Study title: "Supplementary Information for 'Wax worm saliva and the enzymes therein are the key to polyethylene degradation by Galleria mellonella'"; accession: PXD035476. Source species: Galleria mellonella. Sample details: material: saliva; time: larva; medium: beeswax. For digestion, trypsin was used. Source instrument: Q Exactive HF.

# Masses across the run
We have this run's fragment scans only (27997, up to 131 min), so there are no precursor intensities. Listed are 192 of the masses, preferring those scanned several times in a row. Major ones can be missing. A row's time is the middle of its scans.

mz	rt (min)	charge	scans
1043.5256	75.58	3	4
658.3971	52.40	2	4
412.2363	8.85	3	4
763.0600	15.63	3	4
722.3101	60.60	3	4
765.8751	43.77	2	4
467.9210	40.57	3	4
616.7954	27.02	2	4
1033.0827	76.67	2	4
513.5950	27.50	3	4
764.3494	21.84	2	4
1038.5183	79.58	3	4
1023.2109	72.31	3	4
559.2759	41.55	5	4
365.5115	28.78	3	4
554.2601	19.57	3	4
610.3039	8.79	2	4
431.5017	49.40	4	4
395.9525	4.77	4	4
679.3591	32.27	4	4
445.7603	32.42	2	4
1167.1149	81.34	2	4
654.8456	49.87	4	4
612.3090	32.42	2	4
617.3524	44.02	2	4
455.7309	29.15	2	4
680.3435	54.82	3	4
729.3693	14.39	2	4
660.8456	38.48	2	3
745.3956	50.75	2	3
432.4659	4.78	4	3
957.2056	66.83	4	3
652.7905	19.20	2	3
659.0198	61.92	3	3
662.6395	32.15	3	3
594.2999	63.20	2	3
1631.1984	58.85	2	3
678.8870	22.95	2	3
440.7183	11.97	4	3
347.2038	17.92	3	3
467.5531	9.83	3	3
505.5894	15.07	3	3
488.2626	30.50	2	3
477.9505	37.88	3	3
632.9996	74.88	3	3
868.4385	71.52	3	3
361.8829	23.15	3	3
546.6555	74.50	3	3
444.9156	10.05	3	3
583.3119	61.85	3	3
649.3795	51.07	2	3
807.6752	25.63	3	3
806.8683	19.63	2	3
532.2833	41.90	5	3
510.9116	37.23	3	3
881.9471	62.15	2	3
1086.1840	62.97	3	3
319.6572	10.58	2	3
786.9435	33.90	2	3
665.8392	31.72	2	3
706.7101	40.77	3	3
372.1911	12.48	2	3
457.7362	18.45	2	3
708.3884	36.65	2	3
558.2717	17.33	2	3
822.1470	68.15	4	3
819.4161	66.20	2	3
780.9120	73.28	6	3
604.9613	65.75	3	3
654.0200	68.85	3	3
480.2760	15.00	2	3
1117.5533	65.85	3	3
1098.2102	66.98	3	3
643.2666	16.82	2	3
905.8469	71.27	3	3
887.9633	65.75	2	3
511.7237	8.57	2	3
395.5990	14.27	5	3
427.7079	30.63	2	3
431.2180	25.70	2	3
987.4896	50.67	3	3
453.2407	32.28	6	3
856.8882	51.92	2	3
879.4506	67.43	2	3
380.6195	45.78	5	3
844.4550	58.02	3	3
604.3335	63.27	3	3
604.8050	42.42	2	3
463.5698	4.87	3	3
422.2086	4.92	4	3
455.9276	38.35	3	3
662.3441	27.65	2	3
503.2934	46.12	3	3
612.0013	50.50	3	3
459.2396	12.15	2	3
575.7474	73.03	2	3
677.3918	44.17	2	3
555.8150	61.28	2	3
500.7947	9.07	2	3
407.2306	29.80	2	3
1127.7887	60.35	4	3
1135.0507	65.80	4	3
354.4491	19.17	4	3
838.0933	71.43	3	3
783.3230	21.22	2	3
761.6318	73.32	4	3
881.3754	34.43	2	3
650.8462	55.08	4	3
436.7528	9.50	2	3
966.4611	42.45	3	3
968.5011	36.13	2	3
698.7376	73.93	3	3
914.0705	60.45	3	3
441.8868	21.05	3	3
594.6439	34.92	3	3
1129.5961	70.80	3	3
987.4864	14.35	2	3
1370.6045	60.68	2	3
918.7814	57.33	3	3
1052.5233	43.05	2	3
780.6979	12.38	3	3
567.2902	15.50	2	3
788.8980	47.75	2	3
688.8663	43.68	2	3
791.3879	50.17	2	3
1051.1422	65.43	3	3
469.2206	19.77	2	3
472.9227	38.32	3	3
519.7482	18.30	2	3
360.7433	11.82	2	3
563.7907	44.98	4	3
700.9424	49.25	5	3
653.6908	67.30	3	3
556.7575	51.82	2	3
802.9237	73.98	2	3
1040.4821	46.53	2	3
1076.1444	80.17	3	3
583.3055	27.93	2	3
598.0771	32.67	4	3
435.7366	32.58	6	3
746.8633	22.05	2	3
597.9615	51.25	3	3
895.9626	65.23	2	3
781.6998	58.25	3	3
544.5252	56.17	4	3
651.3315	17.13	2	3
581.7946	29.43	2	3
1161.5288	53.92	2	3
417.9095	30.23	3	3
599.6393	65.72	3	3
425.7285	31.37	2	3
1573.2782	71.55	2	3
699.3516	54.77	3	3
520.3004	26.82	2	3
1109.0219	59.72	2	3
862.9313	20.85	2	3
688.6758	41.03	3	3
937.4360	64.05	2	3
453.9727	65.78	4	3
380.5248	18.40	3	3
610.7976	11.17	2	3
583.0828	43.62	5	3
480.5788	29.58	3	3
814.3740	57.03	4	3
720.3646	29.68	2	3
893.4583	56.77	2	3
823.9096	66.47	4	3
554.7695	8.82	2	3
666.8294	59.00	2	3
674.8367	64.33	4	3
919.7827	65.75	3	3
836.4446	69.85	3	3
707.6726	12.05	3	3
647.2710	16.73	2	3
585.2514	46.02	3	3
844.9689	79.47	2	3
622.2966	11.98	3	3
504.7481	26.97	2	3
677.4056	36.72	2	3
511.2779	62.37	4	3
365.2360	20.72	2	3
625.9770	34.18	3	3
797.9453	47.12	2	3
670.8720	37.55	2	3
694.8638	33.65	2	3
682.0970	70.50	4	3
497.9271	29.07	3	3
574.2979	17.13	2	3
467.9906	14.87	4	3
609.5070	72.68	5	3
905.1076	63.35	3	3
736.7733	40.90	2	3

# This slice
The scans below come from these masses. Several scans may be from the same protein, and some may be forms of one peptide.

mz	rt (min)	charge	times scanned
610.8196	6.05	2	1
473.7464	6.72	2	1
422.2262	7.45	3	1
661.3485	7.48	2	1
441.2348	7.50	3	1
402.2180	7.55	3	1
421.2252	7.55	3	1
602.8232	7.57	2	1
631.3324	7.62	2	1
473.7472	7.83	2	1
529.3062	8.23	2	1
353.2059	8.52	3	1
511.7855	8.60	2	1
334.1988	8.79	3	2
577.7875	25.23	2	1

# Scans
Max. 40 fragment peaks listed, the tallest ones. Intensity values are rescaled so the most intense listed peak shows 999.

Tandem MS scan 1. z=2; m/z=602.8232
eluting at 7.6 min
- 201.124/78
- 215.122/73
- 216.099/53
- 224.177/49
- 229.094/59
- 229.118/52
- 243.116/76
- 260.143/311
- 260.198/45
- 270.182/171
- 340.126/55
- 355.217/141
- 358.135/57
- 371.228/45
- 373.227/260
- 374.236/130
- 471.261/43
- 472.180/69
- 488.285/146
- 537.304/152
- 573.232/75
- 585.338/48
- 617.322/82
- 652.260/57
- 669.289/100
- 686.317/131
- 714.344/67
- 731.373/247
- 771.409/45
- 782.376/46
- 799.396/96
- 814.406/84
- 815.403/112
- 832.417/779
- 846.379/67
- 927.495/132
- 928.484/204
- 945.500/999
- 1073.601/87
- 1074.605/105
Ions assigned: 260.198 = y_2, 374.236 = y_3, 488.285 = y_4, 617.322 = y_5, 731.373 = y_6, 832.417 = y_7, 945.500 = y_8, 1073.601 = y_9, 537.304 = y_9^2+, 260.143 = b_2, 373.227 = b_3, 471.261 = y_4-17, 714.344 = y_6-17, 814.406 = y_7-18, 815.403 = y_7-17, 927.495 = y_8-18, 928.484 = y_8-17, 243.116 = b_2-17, 355.217 = b_3-18, 216.099 = int. TN, 229.094 = int. NN, 340.126 = int. NEN-18, 358.135 = int. NEN, 472.180 = int. NENN, 1074.605 = y_9 M+1
Plausible peptides:
1. MKLTNENNIK (99%)
Source protein: Basic juvenile hormone-suppressible protein 1 (LOC113509921, A0A6J1WF64)

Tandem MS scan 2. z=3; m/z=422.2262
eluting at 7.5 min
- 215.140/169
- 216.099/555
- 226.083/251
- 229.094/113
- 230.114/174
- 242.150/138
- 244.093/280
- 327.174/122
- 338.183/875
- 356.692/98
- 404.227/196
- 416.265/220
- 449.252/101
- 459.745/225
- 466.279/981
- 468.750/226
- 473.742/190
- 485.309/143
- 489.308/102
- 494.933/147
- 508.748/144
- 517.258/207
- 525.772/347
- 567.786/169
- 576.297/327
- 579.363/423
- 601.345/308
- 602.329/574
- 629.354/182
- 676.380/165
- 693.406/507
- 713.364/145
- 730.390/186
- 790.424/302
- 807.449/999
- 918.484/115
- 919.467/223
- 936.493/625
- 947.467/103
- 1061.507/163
Ions assigned: 338.183 = y_2, 466.279 = y_3, 579.363 = y_4, 693.406 = y_5, 807.449 = y_6, 404.227 = y_6^2+, 936.493 = y_7, 468.750 = y_7^2+, 525.772 = y_8^2+, 576.297 = y_9^2+, 215.140 = b_2, 449.252 = y_3-17, 676.380 = y_5-17, 790.424 = y_6-17, 918.484 = y_7-18, 919.467 = y_7-17, 459.745 = y_7-18^2+, 517.258 = y_8-17^2+, 567.786 = y_9-17^2+, 216.099 = int. TN, 226.083 = int. NE-18, 229.094 = int. NN, 244.093 = int. NE
Plausible peptides:
1. LTNENNIKYR (99%)
Source protein: Basic juvenile hormone-suppressible protein 1 (LOC113509921, A0A6J1WF64)

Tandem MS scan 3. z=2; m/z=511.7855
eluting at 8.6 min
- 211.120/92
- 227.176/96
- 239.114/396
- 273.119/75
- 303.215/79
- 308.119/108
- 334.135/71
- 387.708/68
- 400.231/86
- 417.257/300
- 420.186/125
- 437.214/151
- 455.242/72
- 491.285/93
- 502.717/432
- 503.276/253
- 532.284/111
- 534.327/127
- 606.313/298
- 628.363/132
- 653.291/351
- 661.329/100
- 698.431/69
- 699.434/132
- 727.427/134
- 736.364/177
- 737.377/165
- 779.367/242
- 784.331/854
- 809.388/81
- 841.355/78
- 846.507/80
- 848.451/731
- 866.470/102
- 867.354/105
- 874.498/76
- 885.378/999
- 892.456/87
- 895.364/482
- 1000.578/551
Ions assigned: 303.215 = y_2, 417.257 = y_3, 532.284 = y_4, 455.242 = y_7^2+, 227.176 = b_2, 491.285 = b_4, 606.313 = b_5, 848.451 = b_7, 400.231 = y_3-17, 779.367 = y_6-17, 892.456 = y_7-17, 503.276 = parent-17^2+
Plausible peptides:
1. LLLEDNKR + a sodium ion in place of a proton (+21.982 Da) (site open) (90%)
Source protein: Basic juvenile hormone-suppressible protein 1 (LOC113509921, A0A6J1WF64)

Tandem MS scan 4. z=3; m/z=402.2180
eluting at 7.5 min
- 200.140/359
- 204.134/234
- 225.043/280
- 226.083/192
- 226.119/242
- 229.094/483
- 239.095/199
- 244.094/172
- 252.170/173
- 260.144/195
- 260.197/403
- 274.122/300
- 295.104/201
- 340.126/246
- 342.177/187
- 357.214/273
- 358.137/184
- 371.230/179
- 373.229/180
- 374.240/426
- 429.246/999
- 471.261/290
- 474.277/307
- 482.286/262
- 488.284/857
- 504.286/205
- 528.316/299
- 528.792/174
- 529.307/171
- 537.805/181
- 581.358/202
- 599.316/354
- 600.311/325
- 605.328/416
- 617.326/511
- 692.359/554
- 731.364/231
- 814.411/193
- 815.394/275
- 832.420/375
The same neutral mass as scan 1, at another charge and at about the same time. Shared peaks include that scan's b_2, b_3, y_2, y_3, y_4, y_5, y_6 and y_7.
Ions assigned: 260.197 = y_2, 374.240 = y_3, 488.284 = y_4, 617.326 = y_5, 731.364 = y_6, 832.420 = y_7, 260.144 = b_2, 373.229 = b_3, 474.277 = b_4, 357.214 = y_3-17, 471.261 = y_4-17, 599.316 = y_5-18, 814.411 = y_7-18, 815.394 = y_7-17, 528.792 = y_9-17^2+, 226.083 = int. NE-18, 229.094 = int. NN, 244.094 = int. NE, 340.126 = int. NEN-18, 342.177 = int. NNI, 358.137 = int. NEN
Plausible peptides:
1. MKLTNENNIK (99%)
Source protein: Basic juvenile hormone-suppressible protein 1 (LOC113509921, A0A6J1WF64)

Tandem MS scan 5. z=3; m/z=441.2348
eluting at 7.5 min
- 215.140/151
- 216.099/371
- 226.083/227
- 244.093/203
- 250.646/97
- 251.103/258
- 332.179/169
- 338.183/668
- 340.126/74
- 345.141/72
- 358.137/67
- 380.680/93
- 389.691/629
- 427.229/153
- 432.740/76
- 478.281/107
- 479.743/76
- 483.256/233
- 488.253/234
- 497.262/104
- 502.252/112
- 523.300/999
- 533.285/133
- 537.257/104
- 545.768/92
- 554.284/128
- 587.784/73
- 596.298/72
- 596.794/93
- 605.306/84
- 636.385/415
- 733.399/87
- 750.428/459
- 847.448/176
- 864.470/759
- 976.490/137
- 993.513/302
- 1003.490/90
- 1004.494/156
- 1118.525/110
Relative to scan 2, this peptide measures about 57.03 Da heavier. The peaks in common include that scan's b_2 and y_2. Moved by the same mass, divided by the ion's charge: that scan's y_3 to 523.300, y_4 to 636.385, y_5 to 750.428, y_6 to 864.470, y_6^2+ to 432.740.
Ions assigned: 338.183 = y_2, 523.300 = y_3, 636.385 = y_4, 750.428 = y_5, 864.470 = y_6, 432.740 = y_6^2+, 993.513 = y_7, 497.262 = y_7^2+, 554.284 = y_8^2+, 215.140 = b_2, 733.399 = y_5-17, 847.448 = y_6-17, 976.490 = y_7-17, 488.253 = y_7-18^2+, 545.768 = y_8-17^2+, 596.298 = y_9-17^2+, 216.099 = int. TN, 226.083 = int. NE-18, 244.093 = int. NE, 340.126 = int. NEN-18, 345.141 = int. TNE, 358.137 = int. NEN
Plausible peptides:
1. LTNENNIK[+57.0215]YR (90%)
Source protein: Basic juvenile hormone-suppressible protein 1 (LOC113509921, A0A6J1WF64)

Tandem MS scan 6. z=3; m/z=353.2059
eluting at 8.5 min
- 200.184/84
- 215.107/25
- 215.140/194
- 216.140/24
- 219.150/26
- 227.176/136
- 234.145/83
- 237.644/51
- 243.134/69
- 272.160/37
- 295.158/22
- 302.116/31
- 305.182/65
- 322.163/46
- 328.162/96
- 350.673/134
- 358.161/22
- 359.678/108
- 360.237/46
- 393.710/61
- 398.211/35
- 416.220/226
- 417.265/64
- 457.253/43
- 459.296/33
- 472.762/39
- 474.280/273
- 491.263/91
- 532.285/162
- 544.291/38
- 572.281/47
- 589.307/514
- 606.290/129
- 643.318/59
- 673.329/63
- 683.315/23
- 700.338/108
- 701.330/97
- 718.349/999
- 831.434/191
Ions assigned: 360.237 = y_2, 474.280 = y_3, 237.644 = y_3^2+, 589.307 = y_4, 295.158 = y_4^2+, 718.349 = y_5, 359.678 = y_5^2+, 831.434 = y_6, 416.220 = y_6^2+, 472.762 = y_7^2+, 227.176 = b_2, 457.253 = y_3-17, 572.281 = y_4-17, 700.338 = y_5-18, 701.330 = y_5-17, 350.673 = y_5-18^2+, 215.140 = int. LE-28, 243.134 = int. LE, 358.161 = int. LED
Plausible peptides:
1. LLLEDNK[+57.0215]R (75%)
Source protein: Basic juvenile hormone-suppressible protein 1 (LOC113509921, A0A6J1WF64), if the peptide is right

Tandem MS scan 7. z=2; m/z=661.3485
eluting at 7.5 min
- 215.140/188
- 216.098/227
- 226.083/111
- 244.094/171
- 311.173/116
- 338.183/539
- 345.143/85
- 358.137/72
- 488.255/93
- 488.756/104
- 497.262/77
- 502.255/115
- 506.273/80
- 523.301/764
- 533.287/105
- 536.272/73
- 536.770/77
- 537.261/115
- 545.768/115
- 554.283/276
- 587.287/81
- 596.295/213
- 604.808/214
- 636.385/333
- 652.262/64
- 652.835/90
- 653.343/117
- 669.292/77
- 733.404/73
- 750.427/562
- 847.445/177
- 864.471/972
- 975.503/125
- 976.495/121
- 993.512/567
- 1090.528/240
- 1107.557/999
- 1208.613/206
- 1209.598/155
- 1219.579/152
Same neutral mass as scan 5, at another charge and at about the same time. Recurring here: scan 5's y_2, y_3, y_4, y_5, y_6, y_7, y_7^2+ and y_8^2+.
Ions assigned: 338.183 = y_2, 523.301 = y_3, 636.385 = y_4, 750.427 = y_5, 864.471 = y_6, 993.512 = y_7, 497.262 = y_7^2+, 1107.557 = y_8, 554.283 = y_8^2+, 1208.613 = y_9, 604.808 = y_9^2+, 215.140 = b_2, 506.273 = y_3-17, 733.404 = y_5-17, 847.445 = y_6-17, 975.503 = y_7-18, 976.495 = y_7-17, 488.255 = y_7-18^2+, 1090.528 = y_8-17, 545.768 = y_8-17^2+, 596.295 = y_9-17^2+, 311.173 = b_3-18, 669.292 = b_6-17, 652.835 = parent-17^2+, 216.098 = int. TN, 226.083 = int. NE-18, 244.094 = int. NE, 345.143 = int. TNE, 358.137 = int. NEN, 488.756 = y_7-18^2+ M+1
Plausible peptides:
1. LTNENNIK[+57.0215]YR (90%)
Source protein: Basic juvenile hormone-suppressible protein 1 (LOC113509921, A0A6J1WF64)

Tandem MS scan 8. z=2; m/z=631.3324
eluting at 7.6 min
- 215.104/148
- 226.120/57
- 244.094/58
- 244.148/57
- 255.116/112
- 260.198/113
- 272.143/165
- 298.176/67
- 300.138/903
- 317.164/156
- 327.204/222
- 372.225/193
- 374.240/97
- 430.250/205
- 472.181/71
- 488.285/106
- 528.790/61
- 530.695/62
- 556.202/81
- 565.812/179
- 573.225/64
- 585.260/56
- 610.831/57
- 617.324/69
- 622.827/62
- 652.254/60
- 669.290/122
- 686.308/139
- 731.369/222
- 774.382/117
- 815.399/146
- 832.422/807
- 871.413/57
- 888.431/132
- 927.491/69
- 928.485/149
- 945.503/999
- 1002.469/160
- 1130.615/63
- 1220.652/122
Against scan 4, this peptide measures about 57.02 Da heavier. Recurring here: that scan's y_2, y_3, y_4, y_5, y_6 and y_7. Moved by the same mass: scan 4's b_2 to 317.164, b_3 to 430.250.
Ions assigned: 260.198 = y_2, 374.240 = y_3, 488.285 = y_4, 617.324 = y_5, 731.369 = y_6, 832.422 = y_7, 945.503 = y_8, 1130.615 = y_9, 565.812 = y_9^2+, 317.164 = b_2, 430.250 = b_3, 774.382 = b_6, 888.431 = b_7, 1002.469 = b_8, 815.399 = y_7-17, 927.491 = y_8-18, 928.485 = y_8-17, 300.138 = b_2-17, 622.827 = parent-17^2+, 244.094 = int. NE, 472.181 = int. NENN
Plausible peptides:
1. MK[+57.0215]LTNENNIK (75%)
Source protein: Basic juvenile hormone-suppressible protein 1 (LOC113509921, A0A6J1WF64), if the peptide is right

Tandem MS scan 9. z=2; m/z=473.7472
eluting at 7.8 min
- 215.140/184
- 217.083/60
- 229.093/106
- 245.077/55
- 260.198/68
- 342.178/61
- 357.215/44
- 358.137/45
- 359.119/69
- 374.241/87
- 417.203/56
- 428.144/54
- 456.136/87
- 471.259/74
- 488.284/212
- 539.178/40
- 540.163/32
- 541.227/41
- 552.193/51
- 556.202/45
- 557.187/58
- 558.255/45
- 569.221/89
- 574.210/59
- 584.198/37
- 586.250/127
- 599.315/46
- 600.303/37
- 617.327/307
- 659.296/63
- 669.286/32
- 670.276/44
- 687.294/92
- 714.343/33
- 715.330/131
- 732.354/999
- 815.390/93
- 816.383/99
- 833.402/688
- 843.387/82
Against scan 1, the neutral mass is about 258.15 Da lighter. The peaks in common include that scan's y_2, y_3, y_4 and y_5.
Ions assigned: 260.198 = y_2, 374.241 = y_3, 488.284 = y_4, 617.327 = y_5, 732.354 = y_6, 833.402 = y_7, 417.203 = y_7^2+, 215.140 = b_2, 687.294 = b_6, 357.215 = y_3-17, 471.259 = y_4-17, 599.315 = y_5-18, 600.303 = y_5-17, 714.343 = y_6-18, 715.330 = y_6-17, 815.390 = y_7-18, 816.383 = y_7-17, 669.286 = b_6-18, 670.276 = b_6-17, 217.083 = int. TN[+0.9840], 229.093 = int. NN, 245.077 = int. N[+0.9840]E, 342.178 = int. NNI, 358.137 = int. ENN, 359.119 = int. N[+0.9840]EN
Plausible peptides:
1. LTN[+0.9840]ENNIK (99%)
Source protein: Basic juvenile hormone-suppressible protein 1 (LOC113509921, A0A6J1WF64)

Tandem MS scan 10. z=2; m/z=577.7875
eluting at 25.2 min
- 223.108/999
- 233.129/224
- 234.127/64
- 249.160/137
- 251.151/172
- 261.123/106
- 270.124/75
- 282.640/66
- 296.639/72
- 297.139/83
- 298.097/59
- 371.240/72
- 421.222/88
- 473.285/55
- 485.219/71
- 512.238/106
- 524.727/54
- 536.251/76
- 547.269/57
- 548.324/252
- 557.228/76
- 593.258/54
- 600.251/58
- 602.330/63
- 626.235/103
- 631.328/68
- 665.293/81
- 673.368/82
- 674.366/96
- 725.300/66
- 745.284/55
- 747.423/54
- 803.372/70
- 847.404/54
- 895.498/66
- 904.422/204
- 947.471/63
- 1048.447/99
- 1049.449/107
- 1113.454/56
Ions assigned: 371.240 = y_3, 631.328 = y_5, 803.372 = y_7, 904.422 = y_8, 251.151 = b_2, 512.238 = y_9-18^2+
Plausible peptides:
1. LHTGDEMPVR (80%)
Source protein: Basic juvenile hormone-suppressible protein 1 (LOC113509921, A0A6J1WF64), if the peptide is right

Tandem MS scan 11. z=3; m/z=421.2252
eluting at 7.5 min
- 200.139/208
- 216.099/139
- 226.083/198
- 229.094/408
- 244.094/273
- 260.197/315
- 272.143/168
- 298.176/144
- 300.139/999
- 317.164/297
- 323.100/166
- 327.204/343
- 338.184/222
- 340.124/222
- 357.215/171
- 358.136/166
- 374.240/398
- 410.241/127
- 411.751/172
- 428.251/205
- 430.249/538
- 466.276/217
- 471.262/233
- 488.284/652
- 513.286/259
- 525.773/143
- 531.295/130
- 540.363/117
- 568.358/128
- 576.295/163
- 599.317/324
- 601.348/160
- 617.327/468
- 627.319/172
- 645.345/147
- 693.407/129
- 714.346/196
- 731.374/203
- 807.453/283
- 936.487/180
Compared with scan 4, the neutral mass is about 57.02 Da heavier. The peaks in common include that scan's y_2, y_3, y_4, y_5 and y_6. Moved by the same mass: scan 4's b_2 to 317.164, b_3 to 430.249, b_4 to 531.295.
Ions assigned: 260.197 = y_2, 374.240 = y_3, 488.284 = y_4, 617.327 = y_5, 731.374 = y_6, 317.164 = b_2, 430.249 = b_3, 531.295 = b_4, 645.345 = b_5, 357.215 = y_3-17, 471.262 = y_4-17, 599.317 = y_5-18, 714.346 = y_6-17, 300.139 = b_2-17, 513.286 = b_4-18, 216.099 = int. TN, 226.083 = int. NE-18, 229.094 = int. NN, 244.094 = int. NE, 340.124 = int. NEN-18, 358.136 = int. NEN
Plausible peptides:
1. [+57.0215]-MKLTNENNIK (50%)
2. MK[+57.0215]LTNENNIK (10%)
3. M[+57.0215]KLTNENNIK (10%)
Source protein: Basic juvenile hormone-suppressible protein 1 (LOC113509921, A0A6J1WF64), if the peptide is right

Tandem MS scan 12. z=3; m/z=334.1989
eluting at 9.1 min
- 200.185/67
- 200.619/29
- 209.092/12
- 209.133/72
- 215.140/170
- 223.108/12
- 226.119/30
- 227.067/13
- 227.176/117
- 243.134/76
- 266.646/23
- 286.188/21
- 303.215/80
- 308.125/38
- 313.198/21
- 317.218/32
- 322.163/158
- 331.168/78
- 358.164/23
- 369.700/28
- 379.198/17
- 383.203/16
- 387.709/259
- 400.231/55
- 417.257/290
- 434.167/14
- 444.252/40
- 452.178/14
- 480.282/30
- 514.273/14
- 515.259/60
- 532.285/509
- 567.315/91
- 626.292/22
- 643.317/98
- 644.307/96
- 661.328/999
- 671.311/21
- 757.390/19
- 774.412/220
Compared with scan 3, this peptide measures about 21.98 Da lighter. The peaks in common include scan 3's b_2, y_2, y_3 and y_4. Moved by the same mass, divided by the ion's charge: that scan's y_7^2+ to 444.252.
Ions assigned: 303.215 = y_2, 417.257 = y_3, 209.133 = y_3^2+, 532.285 = y_4, 266.646 = y_4^2+, 661.328 = y_5, 331.168 = y_5^2+, 774.412 = y_6, 387.709 = y_6^2+, 444.252 = y_7^2+, 227.176 = b_2, 286.188 = y_2-17, 400.231 = y_3-17, 200.619 = y_3-17^2+, 514.273 = y_4-18, 515.259 = y_4-17, 643.317 = y_5-18, 644.307 = y_5-17, 322.163 = y_5-18^2+, 757.390 = y_6-17, 379.198 = y_6-17^2+, 215.140 = int. LE-28, 243.134 = int. LE, 358.164 = int. LED
Plausible peptides:
1. LLLEDNKR (99%)
Source protein: Basic juvenile hormone-suppressible protein 1 (LOC113509921, A0A6J1WF64)

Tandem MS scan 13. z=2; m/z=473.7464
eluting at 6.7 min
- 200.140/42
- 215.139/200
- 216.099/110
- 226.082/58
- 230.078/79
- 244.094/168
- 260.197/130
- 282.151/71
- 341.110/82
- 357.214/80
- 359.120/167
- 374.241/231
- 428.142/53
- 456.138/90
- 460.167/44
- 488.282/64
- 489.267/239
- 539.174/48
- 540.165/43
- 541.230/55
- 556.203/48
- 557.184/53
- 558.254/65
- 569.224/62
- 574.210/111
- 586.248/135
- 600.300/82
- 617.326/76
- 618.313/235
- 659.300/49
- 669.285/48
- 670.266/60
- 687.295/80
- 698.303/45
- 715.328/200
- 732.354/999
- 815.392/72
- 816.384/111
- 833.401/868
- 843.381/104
Same precursor as scan 9. A modification may sit on another residue here, which would move the fragments between the two sites. Shared peaks include that scan's b_2, b_6, y_2, y_3, y_6 and y_7.
Ions assigned: 260.197 = y_2, 374.241 = y_3, 489.267 = y_4, 618.313 = y_5, 732.354 = y_6, 833.401 = y_7, 215.139 = b_2, 687.295 = b_6, 357.214 = y_3-17, 600.300 = y_5-18, 715.328 = y_6-17, 815.392 = y_7-18, 669.285 = b_6-18, 670.266 = b_6-17, 659.300 = a_6, 216.099 = int. TN, 226.082 = int. NE-18, 230.078 = int. N[+0.9840]N, 244.094 = int. NE, 341.110 = int. NEN[+0.9840]-18, 359.120 = int. NEN[+0.9840], 460.167 = int. TNEN[+0.9840]
Plausible peptides:
1. LTNEN[+0.9840]NIK (85%)
2. LTNENN[+0.9840]IK (5%)
Source protein: Basic juvenile hormone-suppressible protein 1 (LOC113509921, A0A6J1WF64)

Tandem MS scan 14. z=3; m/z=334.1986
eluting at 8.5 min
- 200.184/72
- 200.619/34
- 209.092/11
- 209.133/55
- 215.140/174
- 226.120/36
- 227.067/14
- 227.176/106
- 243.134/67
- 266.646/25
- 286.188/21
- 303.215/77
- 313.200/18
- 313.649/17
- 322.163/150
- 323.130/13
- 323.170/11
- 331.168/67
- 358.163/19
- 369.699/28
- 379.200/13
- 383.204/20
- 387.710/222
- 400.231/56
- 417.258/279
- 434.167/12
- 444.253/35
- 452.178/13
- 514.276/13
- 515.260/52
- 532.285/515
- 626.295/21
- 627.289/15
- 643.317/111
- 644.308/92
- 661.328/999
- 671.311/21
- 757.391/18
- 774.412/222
Same precursor as scan 12. The peaks in common include that scan's y_3^2+, y_4, y_4^2+, y_5, y_5^2+, y_6, y_6^2+ and y_7^2+.
Ions assigned: 303.215 = y_2, 417.258 = y_3, 209.133 = y_3^2+, 532.285 = y_4, 266.646 = y_4^2+, 661.328 = y_5, 331.168 = y_5^2+, 774.412 = y_6, 387.710 = y_6^2+, 444.253 = y_7^2+, 227.176 = b_2, 286.188 = y_2-17, 400.231 = y_3-17, 200.619 = y_3-17^2+, 514.276 = y_4-18, 515.260 = y_4-17, 643.317 = y_5-18, 644.308 = y_5-17, 322.163 = y_5-18^2+, 757.391 = y_6-17, 379.200 = y_6-17^2+, 215.140 = int. LE-28, 243.134 = int. LE, 358.163 = int. LED
Plausible peptides:
1. LLLEDNKR (99%)
Source protein: Basic juvenile hormone-suppressible protein 1 (LOC113509921, A0A6J1WF64)

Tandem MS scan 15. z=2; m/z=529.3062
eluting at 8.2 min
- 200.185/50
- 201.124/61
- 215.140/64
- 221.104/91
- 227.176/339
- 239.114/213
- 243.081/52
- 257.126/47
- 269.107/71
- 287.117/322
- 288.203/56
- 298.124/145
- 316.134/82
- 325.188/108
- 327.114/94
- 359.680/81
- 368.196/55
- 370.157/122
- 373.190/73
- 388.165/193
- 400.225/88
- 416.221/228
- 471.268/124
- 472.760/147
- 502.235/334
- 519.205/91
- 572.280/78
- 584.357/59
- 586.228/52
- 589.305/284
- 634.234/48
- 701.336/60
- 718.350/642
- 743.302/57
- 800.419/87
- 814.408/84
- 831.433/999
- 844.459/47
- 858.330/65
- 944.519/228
Ions assigned: 589.305 = y_4, 718.350 = y_5, 359.680 = y_5^2+, 831.433 = y_6, 416.221 = y_6^2+, 944.519 = y_7, 472.760 = y_7^2+, 227.176 = b_2, 572.280 = y_4-17, 814.408 = y_6-17
Plausible peptides:
1. LLLED[+57.0215]NKR (40%)
2. LLLEDNK[+57.0215]R (35%)
Source protein: Basic juvenile hormone-suppressible protein 1 (LOC113509921, A0A6J1WF64), if the peptide is right

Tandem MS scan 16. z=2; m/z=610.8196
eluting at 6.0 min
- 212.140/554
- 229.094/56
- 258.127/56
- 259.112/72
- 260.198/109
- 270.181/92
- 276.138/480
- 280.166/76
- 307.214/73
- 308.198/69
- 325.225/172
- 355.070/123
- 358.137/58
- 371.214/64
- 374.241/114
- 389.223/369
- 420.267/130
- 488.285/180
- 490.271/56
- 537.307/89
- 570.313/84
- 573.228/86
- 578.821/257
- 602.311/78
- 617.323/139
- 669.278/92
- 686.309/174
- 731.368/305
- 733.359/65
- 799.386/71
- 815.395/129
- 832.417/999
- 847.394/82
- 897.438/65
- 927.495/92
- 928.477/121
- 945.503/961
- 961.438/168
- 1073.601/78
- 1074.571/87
Compared with scan 4, this peptide measures about 15.99 Da heavier. Recurring here: that scan's y_2, y_3, y_4, y_5, y_6 and y_7. Shifted by that mass: scan 4's b_2 to 276.138, b_3 to 389.223, b_4 to 490.271.
Ions assigned: 260.198 = y_2, 374.241 = y_3, 488.285 = y_4, 617.323 = y_5, 731.368 = y_6, 832.417 = y_7, 945.503 = y_8, 1073.601 = y_9, 537.307 = y_9^2+, 276.138 = b_2, 389.223 = b_3, 490.271 = b_4, 733.359 = b_6, 847.394 = b_7, 961.438 = b_8, 815.395 = y_7-17, 927.495 = y_8-18, 928.477 = y_8-17, 212.140 = b_2-64, 258.127 = b_2-18, 259.112 = b_2-17, 325.225 = b_3-64, 371.214 = b_3-18, 578.821 = parent-64^2+, 602.311 = parent-17^2+, 229.094 = int. NN, 358.137 = int. NEN
Plausible peptides:
1. M[+15.9949]KLTNENNIK (99%)
Source protein: Basic juvenile hormone-suppressible protein 1 (LOC113509921, A0A6J1WF64)

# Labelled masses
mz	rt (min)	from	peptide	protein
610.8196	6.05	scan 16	M[+15.9949]KLTNENNIK	Basic juvenile hormone-suppressible protein 1 (A0A6J1WF64)
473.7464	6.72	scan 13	LTNEN[+0.9840]NIK (site uncertain)	Basic juvenile hormone-suppressible protein 1 (A0A6J1WF64)
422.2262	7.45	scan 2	LTNENNIKYR	Basic juvenile hormone-suppressible protein 1 (A0A6J1WF64)
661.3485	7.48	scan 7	LTNENNIK[+57.0215]YR	Basic juvenile hormone-suppressible protein 1 (A0A6J1WF64)
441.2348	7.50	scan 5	LTNENNIK[+57.0215]YR	Basic juvenile hormone-suppressible protein 1 (A0A6J1WF64)
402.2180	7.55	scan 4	MKLTNENNIK	Basic juvenile hormone-suppressible protein 1 (A0A6J1WF64)
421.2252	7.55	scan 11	[+57.0215]-MKLTNENNIK (uncertain)	Basic juvenile hormone-suppressible protein 1 (A0A6J1WF64), if the peptide is right
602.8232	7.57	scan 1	MKLTNENNIK	Basic juvenile hormone-suppressible protein 1 (A0A6J1WF64)
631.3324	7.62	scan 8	MK[+57.0215]LTNENNIK (uncertain)	Basic juvenile hormone-suppressible protein 1 (A0A6J1WF64), if the peptide is right
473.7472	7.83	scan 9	LTN[+0.9840]ENNIK	Basic juvenile hormone-suppressible protein 1 (A0A6J1WF64)
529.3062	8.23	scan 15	LLLED[+57.0215]NKR (only a guess)	Basic juvenile hormone-suppressible protein 1 (A0A6J1WF64), if the peptide is right
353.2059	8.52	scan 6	LLLEDNK[+57.0215]R (uncertain)	Basic juvenile hormone-suppressible protein 1 (A0A6J1WF64), if the peptide is right
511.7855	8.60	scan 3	LLLEDNKR + a sodium ion in place of a proton (+21.982 Da) (site open)	Basic juvenile hormone-suppressible protein 1 (A0A6J1WF64)
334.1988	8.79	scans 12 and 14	LLLEDNKR	Basic juvenile hormone-suppressible protein 1 (A0A6J1WF64)
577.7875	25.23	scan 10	LHTGDEMPVR (uncertain)	Basic juvenile hormone-suppressible protein 1 (A0A6J1WF64), if the peptide is right

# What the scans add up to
- Scans 1, 2, 3, 4, 5, 7, 9, 12, 13, 14 and 16: 4 peptides of Basic juvenile hormone-suppressible protein 1 (LOC113509921, A0A6J1WF64). These scans cover residues 327-346 of its 752 residues. Scans 6, 8, 10, 11 and 15 may belong here too.